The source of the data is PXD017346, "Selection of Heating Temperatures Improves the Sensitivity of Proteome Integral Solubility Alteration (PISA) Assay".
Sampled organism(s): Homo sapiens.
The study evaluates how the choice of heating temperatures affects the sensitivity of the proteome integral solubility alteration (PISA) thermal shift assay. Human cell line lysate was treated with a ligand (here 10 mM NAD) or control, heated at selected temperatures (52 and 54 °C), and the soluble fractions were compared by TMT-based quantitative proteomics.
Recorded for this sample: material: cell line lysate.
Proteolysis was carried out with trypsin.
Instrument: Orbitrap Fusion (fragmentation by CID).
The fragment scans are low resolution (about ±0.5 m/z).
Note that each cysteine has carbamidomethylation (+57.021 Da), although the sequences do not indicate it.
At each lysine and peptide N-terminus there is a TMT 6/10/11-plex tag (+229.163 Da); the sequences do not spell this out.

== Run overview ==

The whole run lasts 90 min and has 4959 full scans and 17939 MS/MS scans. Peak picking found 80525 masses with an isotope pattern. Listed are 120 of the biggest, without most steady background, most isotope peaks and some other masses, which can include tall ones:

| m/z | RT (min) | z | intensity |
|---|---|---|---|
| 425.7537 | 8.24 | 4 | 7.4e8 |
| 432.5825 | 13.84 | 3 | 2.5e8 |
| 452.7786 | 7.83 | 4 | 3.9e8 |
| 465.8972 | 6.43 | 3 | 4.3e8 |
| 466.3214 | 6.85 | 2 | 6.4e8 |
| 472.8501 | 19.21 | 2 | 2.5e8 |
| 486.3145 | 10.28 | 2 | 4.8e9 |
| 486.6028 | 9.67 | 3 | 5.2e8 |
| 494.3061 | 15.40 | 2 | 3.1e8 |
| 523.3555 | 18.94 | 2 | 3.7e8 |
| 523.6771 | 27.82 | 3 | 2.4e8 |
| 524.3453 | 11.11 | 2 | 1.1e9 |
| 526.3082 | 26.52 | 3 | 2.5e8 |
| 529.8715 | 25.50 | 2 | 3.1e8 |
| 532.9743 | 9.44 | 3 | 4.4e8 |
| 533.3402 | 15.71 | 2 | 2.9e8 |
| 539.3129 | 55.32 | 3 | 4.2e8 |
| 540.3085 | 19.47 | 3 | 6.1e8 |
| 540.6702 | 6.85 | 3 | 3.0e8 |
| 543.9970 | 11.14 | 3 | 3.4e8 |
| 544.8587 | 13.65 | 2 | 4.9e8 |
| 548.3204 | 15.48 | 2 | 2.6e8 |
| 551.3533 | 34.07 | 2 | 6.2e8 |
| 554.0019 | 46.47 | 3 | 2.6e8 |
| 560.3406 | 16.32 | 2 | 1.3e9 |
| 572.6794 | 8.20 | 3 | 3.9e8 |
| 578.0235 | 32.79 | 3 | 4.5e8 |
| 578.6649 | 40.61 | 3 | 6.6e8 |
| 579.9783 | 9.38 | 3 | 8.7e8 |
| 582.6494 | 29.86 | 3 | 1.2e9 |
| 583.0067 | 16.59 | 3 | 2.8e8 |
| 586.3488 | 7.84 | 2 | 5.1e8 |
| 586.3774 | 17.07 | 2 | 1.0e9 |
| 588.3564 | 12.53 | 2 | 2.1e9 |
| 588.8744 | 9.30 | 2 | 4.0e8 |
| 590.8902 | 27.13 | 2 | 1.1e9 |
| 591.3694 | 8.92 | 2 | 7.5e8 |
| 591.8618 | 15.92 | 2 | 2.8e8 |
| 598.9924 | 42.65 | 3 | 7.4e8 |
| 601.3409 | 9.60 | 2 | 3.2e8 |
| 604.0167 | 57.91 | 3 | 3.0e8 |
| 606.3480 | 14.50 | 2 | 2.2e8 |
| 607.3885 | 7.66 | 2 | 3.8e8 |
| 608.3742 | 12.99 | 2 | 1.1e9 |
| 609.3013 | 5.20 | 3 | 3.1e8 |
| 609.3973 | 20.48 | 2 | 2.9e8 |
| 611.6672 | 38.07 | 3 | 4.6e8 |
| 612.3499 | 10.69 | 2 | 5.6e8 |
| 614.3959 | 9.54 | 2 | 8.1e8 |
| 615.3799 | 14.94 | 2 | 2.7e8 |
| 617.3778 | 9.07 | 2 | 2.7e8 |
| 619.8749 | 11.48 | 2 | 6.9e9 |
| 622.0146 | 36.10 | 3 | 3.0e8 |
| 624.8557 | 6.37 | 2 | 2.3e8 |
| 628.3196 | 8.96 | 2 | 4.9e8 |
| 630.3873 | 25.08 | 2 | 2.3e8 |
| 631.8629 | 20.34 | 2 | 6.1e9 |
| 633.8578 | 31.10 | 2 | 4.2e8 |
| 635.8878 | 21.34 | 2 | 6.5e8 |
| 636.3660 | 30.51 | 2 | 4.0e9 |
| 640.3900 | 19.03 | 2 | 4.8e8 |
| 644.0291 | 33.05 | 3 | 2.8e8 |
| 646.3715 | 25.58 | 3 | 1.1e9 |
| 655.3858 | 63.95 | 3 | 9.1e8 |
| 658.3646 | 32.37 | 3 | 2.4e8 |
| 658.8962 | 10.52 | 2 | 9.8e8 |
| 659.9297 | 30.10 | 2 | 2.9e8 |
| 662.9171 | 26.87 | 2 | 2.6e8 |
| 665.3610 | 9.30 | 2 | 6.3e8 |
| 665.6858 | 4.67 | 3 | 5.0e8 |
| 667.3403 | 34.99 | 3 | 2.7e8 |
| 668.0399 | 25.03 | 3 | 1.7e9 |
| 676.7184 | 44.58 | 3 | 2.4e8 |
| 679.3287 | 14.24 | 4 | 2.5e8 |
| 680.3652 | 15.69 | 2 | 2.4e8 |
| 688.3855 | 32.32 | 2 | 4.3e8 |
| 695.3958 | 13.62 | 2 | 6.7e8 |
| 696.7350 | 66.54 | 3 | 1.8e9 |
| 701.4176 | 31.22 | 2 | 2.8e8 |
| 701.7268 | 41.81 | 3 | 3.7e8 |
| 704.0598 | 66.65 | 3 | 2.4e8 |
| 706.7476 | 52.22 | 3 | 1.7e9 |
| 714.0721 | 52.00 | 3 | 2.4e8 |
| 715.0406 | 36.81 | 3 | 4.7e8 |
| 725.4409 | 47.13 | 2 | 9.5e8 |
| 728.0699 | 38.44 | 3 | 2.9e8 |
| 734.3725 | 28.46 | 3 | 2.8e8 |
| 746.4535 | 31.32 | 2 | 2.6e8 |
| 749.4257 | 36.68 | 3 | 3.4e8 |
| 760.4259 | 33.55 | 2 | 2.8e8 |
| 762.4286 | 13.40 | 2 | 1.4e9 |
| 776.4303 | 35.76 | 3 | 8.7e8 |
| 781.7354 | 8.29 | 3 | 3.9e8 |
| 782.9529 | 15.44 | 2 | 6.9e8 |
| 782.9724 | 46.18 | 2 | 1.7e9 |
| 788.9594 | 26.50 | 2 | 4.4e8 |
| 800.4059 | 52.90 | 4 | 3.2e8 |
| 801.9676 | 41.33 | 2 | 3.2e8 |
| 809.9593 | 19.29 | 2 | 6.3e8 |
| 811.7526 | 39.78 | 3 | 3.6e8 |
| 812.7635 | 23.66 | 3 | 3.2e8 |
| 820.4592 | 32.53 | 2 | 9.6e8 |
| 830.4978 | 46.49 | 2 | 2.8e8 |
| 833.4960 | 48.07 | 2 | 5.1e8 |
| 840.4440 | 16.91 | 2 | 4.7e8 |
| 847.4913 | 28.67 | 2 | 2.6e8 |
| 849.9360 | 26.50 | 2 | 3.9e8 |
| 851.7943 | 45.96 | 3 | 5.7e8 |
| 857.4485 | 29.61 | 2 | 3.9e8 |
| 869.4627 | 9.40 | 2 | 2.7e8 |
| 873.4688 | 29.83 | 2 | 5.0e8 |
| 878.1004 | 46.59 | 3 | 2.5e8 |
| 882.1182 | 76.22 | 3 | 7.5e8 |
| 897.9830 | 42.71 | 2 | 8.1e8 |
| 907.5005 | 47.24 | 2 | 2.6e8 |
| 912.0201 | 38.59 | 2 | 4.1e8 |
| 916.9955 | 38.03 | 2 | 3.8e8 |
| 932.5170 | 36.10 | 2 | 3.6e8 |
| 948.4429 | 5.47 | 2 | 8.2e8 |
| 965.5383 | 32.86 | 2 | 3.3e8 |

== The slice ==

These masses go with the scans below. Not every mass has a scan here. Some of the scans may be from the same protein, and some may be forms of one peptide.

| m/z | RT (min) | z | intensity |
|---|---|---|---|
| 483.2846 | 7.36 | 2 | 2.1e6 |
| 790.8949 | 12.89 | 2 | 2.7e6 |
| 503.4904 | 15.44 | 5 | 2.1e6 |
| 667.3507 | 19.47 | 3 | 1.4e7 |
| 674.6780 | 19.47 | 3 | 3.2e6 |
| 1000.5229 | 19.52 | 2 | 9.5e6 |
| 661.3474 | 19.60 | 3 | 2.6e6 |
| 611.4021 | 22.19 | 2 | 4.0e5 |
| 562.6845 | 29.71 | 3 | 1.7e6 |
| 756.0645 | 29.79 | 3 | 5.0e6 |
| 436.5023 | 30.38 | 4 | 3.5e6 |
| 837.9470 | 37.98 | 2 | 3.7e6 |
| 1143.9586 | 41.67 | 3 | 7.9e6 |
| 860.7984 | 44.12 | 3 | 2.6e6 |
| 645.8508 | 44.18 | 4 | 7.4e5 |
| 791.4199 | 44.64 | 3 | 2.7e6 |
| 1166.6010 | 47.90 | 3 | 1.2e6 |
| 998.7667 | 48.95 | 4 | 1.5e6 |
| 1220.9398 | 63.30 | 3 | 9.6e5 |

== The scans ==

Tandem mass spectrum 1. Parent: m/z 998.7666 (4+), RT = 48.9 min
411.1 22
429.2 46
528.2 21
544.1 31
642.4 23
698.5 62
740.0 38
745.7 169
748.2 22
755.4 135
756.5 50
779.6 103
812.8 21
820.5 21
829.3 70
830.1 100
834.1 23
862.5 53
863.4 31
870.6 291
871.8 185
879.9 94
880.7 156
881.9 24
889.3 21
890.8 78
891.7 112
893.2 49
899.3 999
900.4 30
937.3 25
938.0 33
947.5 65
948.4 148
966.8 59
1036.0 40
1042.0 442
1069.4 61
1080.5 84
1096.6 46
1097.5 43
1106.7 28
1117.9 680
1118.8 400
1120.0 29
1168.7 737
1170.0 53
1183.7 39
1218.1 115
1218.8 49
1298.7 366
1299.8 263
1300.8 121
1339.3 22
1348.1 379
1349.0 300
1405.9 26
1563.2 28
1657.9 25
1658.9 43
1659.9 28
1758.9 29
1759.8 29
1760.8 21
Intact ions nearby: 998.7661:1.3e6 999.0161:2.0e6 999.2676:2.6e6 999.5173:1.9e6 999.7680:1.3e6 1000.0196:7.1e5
Marked peaks:
748.2: y13++
834.1: y15++ +TA
862.5: y16++ +G
947.5: y18++ +LG
1069.4: y21++ +GSV
745.7: y22+++ +P
1218.1: y24++ +VT
1348.1: y26++ +PY
899.3: y26+++
937.3: y27+++ +D
1042.0: y30+++ +PES
528.2: b3 +GIQ
642.4: b4 +N
755.4: b5 +I
870.6: b6 +D
1183.7: b9 +PES
1298.7: b10 +D
1657.9: b13 +PYV
1758.9: b14 +T
879.9: b14++
1106.7: b19++
1117.9: y22++ or y32+++
756.5: b5 iso1
1299.8: b10 iso1
1759.8: b14 iso1
Candidate sequences:
- GIQNIDPESDPYVTPGSVLGGTATSPIVDTDHQLLR, probability 90%

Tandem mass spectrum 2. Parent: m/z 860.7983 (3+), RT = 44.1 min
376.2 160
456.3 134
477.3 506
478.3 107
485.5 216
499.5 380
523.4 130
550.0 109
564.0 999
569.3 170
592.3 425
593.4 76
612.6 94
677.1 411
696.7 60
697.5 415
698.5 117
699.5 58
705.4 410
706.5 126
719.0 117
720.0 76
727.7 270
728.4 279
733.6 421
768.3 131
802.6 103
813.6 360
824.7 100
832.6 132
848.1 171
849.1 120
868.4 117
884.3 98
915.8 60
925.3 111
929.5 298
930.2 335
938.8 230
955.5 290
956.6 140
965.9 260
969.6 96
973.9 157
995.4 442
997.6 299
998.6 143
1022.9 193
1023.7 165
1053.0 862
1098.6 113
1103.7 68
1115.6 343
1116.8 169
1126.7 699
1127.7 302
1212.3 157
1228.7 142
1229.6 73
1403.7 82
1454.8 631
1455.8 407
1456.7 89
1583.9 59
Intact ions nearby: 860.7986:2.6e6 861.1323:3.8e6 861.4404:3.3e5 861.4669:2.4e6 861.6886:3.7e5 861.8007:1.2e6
Marked peaks:
376.2: y1 +K
477.3: y2 +T
592.3: y3 +D
705.4: y4 +L
868.4: y5 +Y
955.5: y6 +S
1115.6: y7 +C
1228.7: y8 +L
1454.8: y10 +PE
727.7: y10++
1583.9: y11 +E
456.3: b2 +LL
569.3: b3 +I
697.5: b4 +Q
997.6: b6 +YH
499.5: b6++
1126.7: b7 +E
564.0: b7++
612.6: b8++ +P
677.1: b9++ +E
733.6: b10++ +L
813.6: b11++ +C
938.8: b13++ +SY
995.4: b14++ +L
1053.0: b15++ +D
1098.6: y7-NH3
719.0: y10-H2O++
848.1: b12-H2O++
929.5: b13-H2O++
969.6: a6
478.3: y2 iso1
593.4: y3 iso1
698.5: b4 iso1
706.5: y4 iso1
956.6: y6 iso1
998.6: b6 iso1
1116.8: y7 iso1
1127.7: b7 iso1
1229.6: y8 iso1
1455.8: y10 iso1
Candidate sequences:
- LLIQYHEPELCSYLDTK, probability 99%

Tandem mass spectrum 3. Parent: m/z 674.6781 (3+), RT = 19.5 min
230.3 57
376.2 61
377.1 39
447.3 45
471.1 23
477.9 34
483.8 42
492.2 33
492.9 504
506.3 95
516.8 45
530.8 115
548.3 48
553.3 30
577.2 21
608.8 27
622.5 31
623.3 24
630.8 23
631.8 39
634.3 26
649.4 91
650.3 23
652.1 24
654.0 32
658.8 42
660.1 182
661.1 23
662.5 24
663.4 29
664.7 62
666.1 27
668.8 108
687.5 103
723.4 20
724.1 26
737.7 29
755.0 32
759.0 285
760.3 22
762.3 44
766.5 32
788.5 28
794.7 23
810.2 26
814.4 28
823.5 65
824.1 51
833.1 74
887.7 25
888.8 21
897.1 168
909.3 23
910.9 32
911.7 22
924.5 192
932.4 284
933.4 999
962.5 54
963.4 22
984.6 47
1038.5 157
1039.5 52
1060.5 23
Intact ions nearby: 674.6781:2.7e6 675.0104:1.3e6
Marked peaks: none made
Candidate sequences: no reliable match

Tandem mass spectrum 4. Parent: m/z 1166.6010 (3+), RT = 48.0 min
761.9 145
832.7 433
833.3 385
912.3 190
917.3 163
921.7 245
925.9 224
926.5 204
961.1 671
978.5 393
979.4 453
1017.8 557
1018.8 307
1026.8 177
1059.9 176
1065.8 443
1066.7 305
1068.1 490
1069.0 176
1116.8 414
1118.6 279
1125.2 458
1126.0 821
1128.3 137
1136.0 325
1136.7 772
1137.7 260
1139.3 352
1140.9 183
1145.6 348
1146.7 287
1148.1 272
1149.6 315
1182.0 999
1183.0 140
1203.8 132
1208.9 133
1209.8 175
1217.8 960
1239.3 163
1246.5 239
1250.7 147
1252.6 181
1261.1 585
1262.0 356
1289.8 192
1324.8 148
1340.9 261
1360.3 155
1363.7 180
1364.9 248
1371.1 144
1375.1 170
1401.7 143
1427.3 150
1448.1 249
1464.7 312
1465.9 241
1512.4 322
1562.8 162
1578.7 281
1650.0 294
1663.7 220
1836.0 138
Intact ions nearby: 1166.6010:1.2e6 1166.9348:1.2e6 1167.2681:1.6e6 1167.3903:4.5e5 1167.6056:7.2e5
Marked peaks:
921.7: y6
978.5: y7 +G
1065.8: y8 +S
1136.7: y9 +A
1363.7: y11 +NI
1464.7: y12 +T
1663.7: b12
832.7: b12++
925.9: b13++ +W
961.1: b14++ +A
1017.8: b15++ +L
1068.1: b16++ +T
1125.2: b17++ +N
1182.0: b18++ +I
1261.1: b20++ +AS
1066.7: y8 iso1
1137.7: y9 iso1
Candidate sequences:
- RNENCTLQFEAAWALTNIASGTSQQTK, probability 90%

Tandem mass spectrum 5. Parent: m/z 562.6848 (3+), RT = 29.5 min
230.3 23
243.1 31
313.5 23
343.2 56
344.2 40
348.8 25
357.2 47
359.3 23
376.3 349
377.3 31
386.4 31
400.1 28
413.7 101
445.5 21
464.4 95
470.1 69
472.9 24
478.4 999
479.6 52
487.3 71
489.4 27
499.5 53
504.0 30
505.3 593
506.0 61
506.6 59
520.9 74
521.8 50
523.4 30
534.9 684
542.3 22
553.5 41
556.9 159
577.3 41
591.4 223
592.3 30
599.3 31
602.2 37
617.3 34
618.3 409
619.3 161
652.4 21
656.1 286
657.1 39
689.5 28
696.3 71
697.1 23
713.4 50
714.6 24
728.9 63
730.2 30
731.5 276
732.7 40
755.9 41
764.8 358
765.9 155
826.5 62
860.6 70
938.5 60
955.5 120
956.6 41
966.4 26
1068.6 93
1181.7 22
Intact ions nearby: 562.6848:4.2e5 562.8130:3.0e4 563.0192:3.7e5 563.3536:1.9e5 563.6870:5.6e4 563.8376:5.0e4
Marked peaks:
376.3: y1 +K
505.3: y2 +E
618.3: y3 +I
731.5: y4 +I
860.6: y5 +E
386.4: b1 +R
713.4: b4 +PMV
826.5: b5 +I
413.7: b5++
955.5: b6 +E
478.4: b6++
1068.6: b7 +I
534.9: b7++
1181.7: b8 +I
591.4: b8++
656.1: b9++ +E
359.3: y1-NH3
938.5: b6-NH3
556.9: parent-H2O+++
377.3: y1 iso1
619.3: y3 iso1
732.7: y4 iso1
Candidate sequences:
- RPMVIEIIEK, probability 99%

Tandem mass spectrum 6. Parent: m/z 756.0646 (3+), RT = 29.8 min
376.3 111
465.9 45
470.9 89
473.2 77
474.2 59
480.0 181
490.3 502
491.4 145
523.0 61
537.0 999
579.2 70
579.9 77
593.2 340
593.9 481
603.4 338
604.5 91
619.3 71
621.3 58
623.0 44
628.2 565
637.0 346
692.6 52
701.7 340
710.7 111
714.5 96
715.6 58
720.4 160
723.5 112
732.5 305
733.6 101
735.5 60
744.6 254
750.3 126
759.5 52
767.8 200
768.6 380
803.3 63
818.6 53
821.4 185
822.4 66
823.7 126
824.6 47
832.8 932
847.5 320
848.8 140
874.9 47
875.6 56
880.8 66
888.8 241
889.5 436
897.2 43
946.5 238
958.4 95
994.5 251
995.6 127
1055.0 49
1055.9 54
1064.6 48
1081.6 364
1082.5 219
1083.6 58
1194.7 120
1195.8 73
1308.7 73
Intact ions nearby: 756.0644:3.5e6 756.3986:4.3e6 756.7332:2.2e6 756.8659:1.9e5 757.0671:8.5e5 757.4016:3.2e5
Marked peaks:
376.3: y1 +K
490.3: y2 +N
603.4: y3 +I
732.5: y4 +E
847.5: y5 +D
994.5: y6 +F
1081.6: y7 +S
1194.7: y8 +L
1308.7: y9 +N
723.5: y10++ +H
897.2: y13++ +FVT
621.3: b3 +DEF
720.4: b4 +V
821.4: b5 +T
958.4: b6 +H
480.0: b6++
537.0: b7++ +N
637.0: b9++ +LS
710.7: b10++ +F
767.8: b11++ +D
832.8: b12++ +E
473.2: y2-NH3
803.3: b5-H2O
593.2: b8++ or a3
714.5: y10-H2O++ or y4-H2O
823.7: y12++ or b12-H2O++
888.8: b13++ or y13-NH3++
750.3: parent-H2O+++
491.4: y2 iso1
604.5: y3 iso1
733.6: y4 iso1
822.4: b5 iso1
995.6: y6 iso1
1082.5: y7 iso1
1195.8: y8 iso1
Candidate sequences:
- DEFVTHNLSFDEINK, probability 99%

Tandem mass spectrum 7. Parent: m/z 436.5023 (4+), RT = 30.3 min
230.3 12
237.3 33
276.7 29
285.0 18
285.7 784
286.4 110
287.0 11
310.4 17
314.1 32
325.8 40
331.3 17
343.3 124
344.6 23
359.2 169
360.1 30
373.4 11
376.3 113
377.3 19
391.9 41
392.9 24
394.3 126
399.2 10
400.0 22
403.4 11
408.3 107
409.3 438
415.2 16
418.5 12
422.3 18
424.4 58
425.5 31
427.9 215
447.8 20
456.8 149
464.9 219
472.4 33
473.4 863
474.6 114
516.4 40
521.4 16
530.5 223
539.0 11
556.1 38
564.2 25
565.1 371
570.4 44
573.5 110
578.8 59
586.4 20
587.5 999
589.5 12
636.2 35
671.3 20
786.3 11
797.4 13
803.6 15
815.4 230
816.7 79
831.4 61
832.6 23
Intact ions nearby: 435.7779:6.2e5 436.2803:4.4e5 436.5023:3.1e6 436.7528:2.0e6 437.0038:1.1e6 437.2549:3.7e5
Marked peaks:
376.3: y1 +K
473.4: y2 +P
237.3: y2++
570.4: y3 +P
285.7: y3++
831.4: y5 +FN
464.9: y6++ +P
343.3: b1 +I
815.4: b5
408.3: b5++
456.8: b6++ +P
530.5: b7++ +F
587.5: b8++ +N
359.2: y1-NH3
447.8: b6-H2O++
360.1: y1-NH3 iso1
377.3: y1 iso1
474.6: y2 iso1
Candidate sequences:
- IPE[-18.0106]TYPFNPPK, probability 55%
- IPET[-18.0106]YPFNPPK, probability 25%

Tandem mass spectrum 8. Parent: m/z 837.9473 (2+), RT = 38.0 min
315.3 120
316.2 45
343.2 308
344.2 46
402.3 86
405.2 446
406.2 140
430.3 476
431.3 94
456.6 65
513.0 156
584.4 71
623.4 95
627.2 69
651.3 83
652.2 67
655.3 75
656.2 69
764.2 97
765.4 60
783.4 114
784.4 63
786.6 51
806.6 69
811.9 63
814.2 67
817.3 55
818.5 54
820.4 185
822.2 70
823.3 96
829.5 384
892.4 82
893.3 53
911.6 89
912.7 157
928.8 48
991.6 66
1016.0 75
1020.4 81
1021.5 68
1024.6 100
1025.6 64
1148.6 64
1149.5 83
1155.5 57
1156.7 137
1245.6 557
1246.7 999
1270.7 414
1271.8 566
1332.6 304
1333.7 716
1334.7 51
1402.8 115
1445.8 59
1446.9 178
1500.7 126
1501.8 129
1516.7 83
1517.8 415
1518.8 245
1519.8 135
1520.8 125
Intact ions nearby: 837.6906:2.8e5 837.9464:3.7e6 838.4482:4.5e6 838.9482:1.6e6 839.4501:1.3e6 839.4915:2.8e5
Marked peaks:
405.2: y3 +MVR
651.3: y5 +MD
764.2: y6 +L
892.4: y7 +Q
1020.4: y8 +Q
1148.6: y10 +GA
1245.6: y11 +P
623.4: y11++
1332.6: y12 +S
343.2: b1 +L
430.3: b2 +S
584.4: b4 +PG
655.3: b5 +A
783.4: b6 +Q
911.6: b7 +Q
1024.6: b8 +L
1155.5: b9 +M
1270.7: b10 +D
1500.7: b12 +MV
315.3: a1
402.3: a2
406.2: y3 iso1
431.3: b2 iso1
784.4: b6 iso1
893.3: y7 iso1
1025.6: b8 iso1
1501.8: b12 iso1
Candidate sequences:
- LSPGAQQLMDMVR, probability 99%

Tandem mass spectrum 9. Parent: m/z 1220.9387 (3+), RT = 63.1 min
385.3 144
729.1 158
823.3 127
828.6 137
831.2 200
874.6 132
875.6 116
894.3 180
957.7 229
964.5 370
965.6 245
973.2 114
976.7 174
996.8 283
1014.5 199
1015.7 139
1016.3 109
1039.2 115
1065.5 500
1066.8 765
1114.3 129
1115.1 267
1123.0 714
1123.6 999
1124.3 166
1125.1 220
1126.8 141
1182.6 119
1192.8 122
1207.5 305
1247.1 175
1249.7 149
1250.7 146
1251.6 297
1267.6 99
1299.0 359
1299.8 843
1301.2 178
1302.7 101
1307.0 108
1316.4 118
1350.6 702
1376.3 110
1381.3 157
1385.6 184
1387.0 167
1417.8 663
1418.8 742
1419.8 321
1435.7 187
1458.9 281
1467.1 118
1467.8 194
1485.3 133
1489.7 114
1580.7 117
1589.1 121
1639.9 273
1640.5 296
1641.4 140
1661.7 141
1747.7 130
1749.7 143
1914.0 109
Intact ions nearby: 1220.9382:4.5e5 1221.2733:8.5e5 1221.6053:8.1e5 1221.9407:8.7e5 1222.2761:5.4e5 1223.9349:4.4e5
Marked peaks:
385.3: y3 +PLR
828.6: y7
1014.5: y9 +GE
831.2: y14++
1747.7: y15 +S
874.6: y15++
1123.0: y20++
1299.0: y24++
964.5: b8
1065.5: b9 +T
1249.7: b11 +PS
1417.8: b13 +PA
1914.0: b18
1115.1: b21++ +SPM
1467.1: b27++
1182.6: y10-H2O
957.7: b18++ or y8
965.6: b8 iso1
1015.7: y9 iso1
1250.7: b11 iso1
Candidate sequences:
- VGGFGFVATPSPAPGVNESPMMTWGEVENTPLR, probability 90%

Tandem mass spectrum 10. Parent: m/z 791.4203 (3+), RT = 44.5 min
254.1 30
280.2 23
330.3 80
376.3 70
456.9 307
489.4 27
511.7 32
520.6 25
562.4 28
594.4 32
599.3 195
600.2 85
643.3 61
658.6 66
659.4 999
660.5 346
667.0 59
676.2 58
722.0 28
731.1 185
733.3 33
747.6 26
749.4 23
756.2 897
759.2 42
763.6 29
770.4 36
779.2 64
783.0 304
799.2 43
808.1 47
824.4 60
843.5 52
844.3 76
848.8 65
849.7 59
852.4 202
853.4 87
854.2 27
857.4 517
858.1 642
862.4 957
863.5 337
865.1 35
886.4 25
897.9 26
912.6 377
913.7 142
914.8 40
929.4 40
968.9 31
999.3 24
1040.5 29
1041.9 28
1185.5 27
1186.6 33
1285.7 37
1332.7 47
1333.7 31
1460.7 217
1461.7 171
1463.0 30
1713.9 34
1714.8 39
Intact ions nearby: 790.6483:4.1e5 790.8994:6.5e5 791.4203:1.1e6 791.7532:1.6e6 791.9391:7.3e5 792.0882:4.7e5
Marked peaks:
562.4: y2 +WK
659.4: y3 +P
330.3: y3++
912.6: y6 +PGV
456.9: y6++
594.4: y8++ +FQ
756.2: y11++ +PPE
676.2: b5
862.4: b6 +W
1185.5: b9 +PPE
1332.7: b10 +F
667.0: b10++
1460.7: b11 +Q
731.1: b11++
808.1: b13++ +PG
1713.9: b14 +V
857.4: b14++
844.3: b6-H2O
722.0: b11-H2O++
770.4: b12-H2O++
660.5: y3 iso1
863.5: b6 iso1
913.7: y6 iso1
1333.7: b10 iso1
1461.7: b11 iso1
1714.8: b14 iso1
Candidate sequences:
- SSNASWPPEFQPGVPWK, probability 99%

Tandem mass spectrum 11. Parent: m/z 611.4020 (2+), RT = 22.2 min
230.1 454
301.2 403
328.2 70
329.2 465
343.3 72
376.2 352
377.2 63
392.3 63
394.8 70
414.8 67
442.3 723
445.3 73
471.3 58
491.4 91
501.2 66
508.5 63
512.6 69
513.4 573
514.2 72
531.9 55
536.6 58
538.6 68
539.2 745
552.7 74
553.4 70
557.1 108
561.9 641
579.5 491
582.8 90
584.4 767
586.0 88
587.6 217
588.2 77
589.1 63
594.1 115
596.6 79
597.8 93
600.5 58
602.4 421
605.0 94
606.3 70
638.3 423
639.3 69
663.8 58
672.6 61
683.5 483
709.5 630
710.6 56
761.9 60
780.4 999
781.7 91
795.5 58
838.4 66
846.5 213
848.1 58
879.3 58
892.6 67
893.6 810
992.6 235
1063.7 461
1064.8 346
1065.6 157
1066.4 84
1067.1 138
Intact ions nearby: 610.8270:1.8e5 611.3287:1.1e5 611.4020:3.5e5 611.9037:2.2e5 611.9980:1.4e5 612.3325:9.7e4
Marked peaks:
376.2: y1 +K
539.2: y2 +Y
638.3: y3 +V
709.5: y4 +A
780.4: y5 +A
893.6: y6 +L
329.2: b1 +V
442.3: b2 +L
513.4: b3 +A
584.4: b4 +A
683.5: b5 +V
846.5: b6 +Y
301.2: a1
602.4: parent-H2O++
377.2: y1 iso1
639.3: y3 iso1
710.6: y4 iso1
Candidate sequences:
- VLAAVYK, probability 99%

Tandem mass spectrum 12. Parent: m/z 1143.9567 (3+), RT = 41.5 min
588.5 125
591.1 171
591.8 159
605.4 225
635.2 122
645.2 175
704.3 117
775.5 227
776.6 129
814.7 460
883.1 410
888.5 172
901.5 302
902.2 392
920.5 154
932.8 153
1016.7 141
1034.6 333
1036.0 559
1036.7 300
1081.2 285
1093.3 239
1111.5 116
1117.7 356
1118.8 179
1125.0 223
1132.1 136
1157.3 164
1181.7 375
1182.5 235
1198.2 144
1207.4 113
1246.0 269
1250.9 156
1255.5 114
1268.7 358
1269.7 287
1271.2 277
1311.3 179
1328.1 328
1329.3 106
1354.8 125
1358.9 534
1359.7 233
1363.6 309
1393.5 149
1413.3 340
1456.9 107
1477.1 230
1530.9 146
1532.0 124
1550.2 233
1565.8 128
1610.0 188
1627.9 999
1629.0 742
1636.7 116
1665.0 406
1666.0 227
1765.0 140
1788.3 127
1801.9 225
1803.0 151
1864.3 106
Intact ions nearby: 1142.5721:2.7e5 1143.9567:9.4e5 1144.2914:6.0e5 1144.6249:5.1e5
Marked peaks:
605.4: y3 +QTK
775.5: y5 +AV
1016.7: y7 +QL
1117.7: y8 +T
1358.9: y10 +LQ
1530.9: y12 +GD
1627.9: y13 +P
814.7: y13++
1765.0: y14 +H
883.1: y14++
932.8: y15++ +V
1081.2: y18++ +PTV
1125.0: y19++ +S
1255.5: y21++ +NF
1550.2: y26++
920.5: b6
1034.6: b7 +N
1181.7: b8 +F
1268.7: b9 +S
1565.8: b12 +PTV
1665.0: b13 +V
1801.9: b14 +H
901.5: b14++
1036.0: b17++ +PGD
1207.4: b20++ +LQT
1271.2: b21++ +Q
1328.1: b22++ +L
1363.6: b23++ +A
1477.1: b25++ +VQ
1198.2: y20++ or b20-H2O++
1456.9: y24++ or y11-NH3
776.6: y5 iso1
1118.8: y8 iso1
1182.5: b8 iso1
1269.7: b9 iso1
1359.7: y10 iso1
1532.0: y12 iso1
1629.0: y13 iso1
1666.0: b13 iso1
1803.0: b14 iso1
Candidate sequences:
- TSVQFQNFSPTVVHPGDLQTQLAVQTK as its M+1 isotope, probability 75%
- TSVQFQN[+0.9840]FSPTVVHPGDLQTQLAVQTK, probability 5%

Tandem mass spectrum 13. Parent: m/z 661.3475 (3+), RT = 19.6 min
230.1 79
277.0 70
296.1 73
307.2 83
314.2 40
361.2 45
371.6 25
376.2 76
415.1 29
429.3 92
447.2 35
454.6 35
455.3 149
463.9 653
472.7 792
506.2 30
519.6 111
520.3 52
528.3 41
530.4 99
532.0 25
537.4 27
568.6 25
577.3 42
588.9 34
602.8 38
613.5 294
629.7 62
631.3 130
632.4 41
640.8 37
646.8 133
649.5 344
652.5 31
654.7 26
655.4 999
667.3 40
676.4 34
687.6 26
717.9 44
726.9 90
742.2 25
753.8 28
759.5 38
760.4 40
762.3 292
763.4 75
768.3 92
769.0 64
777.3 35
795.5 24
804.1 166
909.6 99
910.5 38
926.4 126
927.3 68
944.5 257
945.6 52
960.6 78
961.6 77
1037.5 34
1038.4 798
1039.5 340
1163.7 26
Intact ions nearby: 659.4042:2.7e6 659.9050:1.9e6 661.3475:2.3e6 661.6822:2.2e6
Marked peaks:
376.2: y1 +K
447.2: y2 +A
530.4: y3 +T[-18.0106]
631.3: y4 +T
760.4: y5 +E
944.5: y7 +PS
472.7: y7++
537.4: y8++ +E
506.2: b2 +FE
577.3: b3 +A
762.3: b5 +GQ
909.6: b6 +F
455.3: b6++
1038.4: b7 +E
519.6: b7++
676.4: b10++ +PSE
726.9: b11++ +T
768.3: b12++ +T[-18.0106]
804.1: b13++ +A
429.3: y2-H2O
463.9: y7-H2O++
667.3: b10-H2O++
655.4: parent-H2O+++
632.4: y4 iso1
763.4: b5 iso1
910.5: b6 iso1
945.6: y7 iso1
1039.5: b7 iso1
Candidate sequences:
- FEAGQFEPSETT[-18.0106]AK, probability 45%
- FEAGQFEPS[-18.0106]ETTAK, probability 20%
- FEAGQFEPSE[-18.0106]TTAK, probability 10%
- FEAGQFEPSET[-18.0106]TAK, probability 10%

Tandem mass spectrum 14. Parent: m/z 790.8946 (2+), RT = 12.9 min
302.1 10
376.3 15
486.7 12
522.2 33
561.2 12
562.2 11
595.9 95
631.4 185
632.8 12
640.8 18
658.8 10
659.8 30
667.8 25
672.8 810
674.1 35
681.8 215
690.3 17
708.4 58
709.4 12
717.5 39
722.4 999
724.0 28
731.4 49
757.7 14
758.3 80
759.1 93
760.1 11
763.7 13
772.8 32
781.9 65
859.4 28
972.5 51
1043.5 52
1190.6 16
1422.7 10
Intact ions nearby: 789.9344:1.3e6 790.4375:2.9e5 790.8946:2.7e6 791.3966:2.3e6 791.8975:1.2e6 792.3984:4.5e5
Marked peaks:
722.4: y7
859.4: b5
972.5: b6 +I
1043.5: b7 +A
522.2: b7++
1190.6: b8 +M[+15.9949]
595.9: b8++
631.4: b9++ +A
681.8: b10++ +T
731.4: b11++ +V
672.8: b10-H2O++
781.9: parent-H2O++
Candidate sequences:
- FSHEEIAM[+15.9949]ATVT, probability 99%

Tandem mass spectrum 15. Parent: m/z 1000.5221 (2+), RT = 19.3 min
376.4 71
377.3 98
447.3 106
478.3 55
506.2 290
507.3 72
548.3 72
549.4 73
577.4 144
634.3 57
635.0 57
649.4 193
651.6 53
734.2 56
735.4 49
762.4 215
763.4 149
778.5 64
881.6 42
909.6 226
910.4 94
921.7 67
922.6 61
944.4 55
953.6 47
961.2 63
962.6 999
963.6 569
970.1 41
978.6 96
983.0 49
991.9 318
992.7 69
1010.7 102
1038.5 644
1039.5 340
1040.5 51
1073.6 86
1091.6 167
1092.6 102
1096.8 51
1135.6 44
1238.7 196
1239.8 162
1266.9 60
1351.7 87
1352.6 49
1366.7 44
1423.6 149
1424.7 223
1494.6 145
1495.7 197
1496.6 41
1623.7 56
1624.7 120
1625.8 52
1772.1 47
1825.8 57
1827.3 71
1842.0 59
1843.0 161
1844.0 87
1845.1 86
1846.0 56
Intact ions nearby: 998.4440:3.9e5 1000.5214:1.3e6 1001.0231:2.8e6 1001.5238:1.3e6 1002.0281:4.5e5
Marked peaks:
376.4: y1 +K
447.3: y2 +A
548.3: y3 +T
649.4: y4 +T
778.5: y5 +E
962.6: y7 +PS
1091.6: y8 +E
1238.7: y9 +F
1366.7: y10 +Q
1423.6: y11 +G
1494.6: y12 +A
1623.7: y13 +E
377.3: b1 +F
506.2: b2 +E
577.4: b3 +A
634.3: b4 +G
762.4: b5 +Q
909.6: b6 +F
1038.5: b7 +E
1135.6: b8 +P
1351.7: b10 +SE
1624.7: b13 +TTA
944.4: y7-H2O
1073.6: y8-H2O
478.3: a2
549.4: a3
881.6: a6
1424.7: a11
991.9: parent-H2O++
507.3: b2 iso1
910.4: b6 iso1
963.6: y7 iso1
1039.5: b7 iso1
1092.6: y8 iso1
1239.8: y9 iso1
1352.6: b10 iso1
1625.8: b13 iso1
Candidate sequences:
- FEAGQFEPSETTAK, probability 99%

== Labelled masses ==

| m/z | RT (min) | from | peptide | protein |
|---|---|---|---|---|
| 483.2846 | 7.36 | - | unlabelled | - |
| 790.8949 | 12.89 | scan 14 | FSHEEIAM[+15.9949]ATVT | ALDOA |
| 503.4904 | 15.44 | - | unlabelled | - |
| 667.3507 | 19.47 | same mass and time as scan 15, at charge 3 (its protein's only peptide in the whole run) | FEAGQFEPSETTAK | COA6 (rests on one peptide) |
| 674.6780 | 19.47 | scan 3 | unlabelled | - |
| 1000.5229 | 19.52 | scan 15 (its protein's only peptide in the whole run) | FEAGQFEPSETTAK | COA6 (rests on one peptide) |
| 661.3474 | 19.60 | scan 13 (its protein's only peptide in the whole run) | FEAGQFEPSETT[-18.0106]AK (site uncertain) | COA6 (rests on one peptide) |
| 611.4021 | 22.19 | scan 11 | VLAAVYK | ALDOA (or a close relative) |
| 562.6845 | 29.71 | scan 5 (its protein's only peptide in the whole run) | RPMVIEIIEK | TMEM126B (rests on one peptide) |
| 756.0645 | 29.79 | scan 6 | DEFVTHNLSFDEINK | ADH5 |
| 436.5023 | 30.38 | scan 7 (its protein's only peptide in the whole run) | IPE[-18.0106]TYPFNPPK (uncertain) | UBE2K, if the peptide is right (rests on one peptide) |
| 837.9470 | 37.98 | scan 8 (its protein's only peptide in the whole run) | LSPGAQQLMDMVR | PAAT (rests on one peptide) |
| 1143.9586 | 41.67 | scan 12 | TSVQFQNFSPTVVHPGDLQTQLAVQTK as its M+1 isotope (uncertain) | AP2A1, if the peptide is right |
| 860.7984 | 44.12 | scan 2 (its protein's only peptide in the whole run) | LLIQYHEPELCSYLDTK | TBC1D23 (rests on one peptide) |
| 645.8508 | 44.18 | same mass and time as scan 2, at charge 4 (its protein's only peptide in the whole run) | LLIQYHEPELCSYLDTK | TBC1D23 (rests on one peptide) |
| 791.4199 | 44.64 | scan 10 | SSNASWPPEFQPGVPWK | TNRC6B |
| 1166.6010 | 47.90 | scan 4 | RNENCTLQFEAAWALTNIASGTSQQTK | KPNA6 |
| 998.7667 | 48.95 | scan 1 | GIQNIDPESDPYVTPGSVLGGTATSPIVDTDHQLLR | TNRC6B |
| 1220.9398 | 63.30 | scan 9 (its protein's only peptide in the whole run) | VGGFGFVATPSPAPGVNESPMMTWGEVENTPLR | ESS2 (rests on one peptide) |

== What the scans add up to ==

- Scans 1 and 10: 2 peptides of Trinucleotide repeat-containing gene 6B protein (TNRC6B, Q9UPQ9). These scans cover residues 1471-1523 of its 1833 residues.
- Scans 11 and 14: 2 peptides of Fructose-bisphosphate aldolase A (ALDOA, P04075). These scans cover residues 209-215 and 244-255 of its 364 residues. 1 of the peptides could also come from a close relative.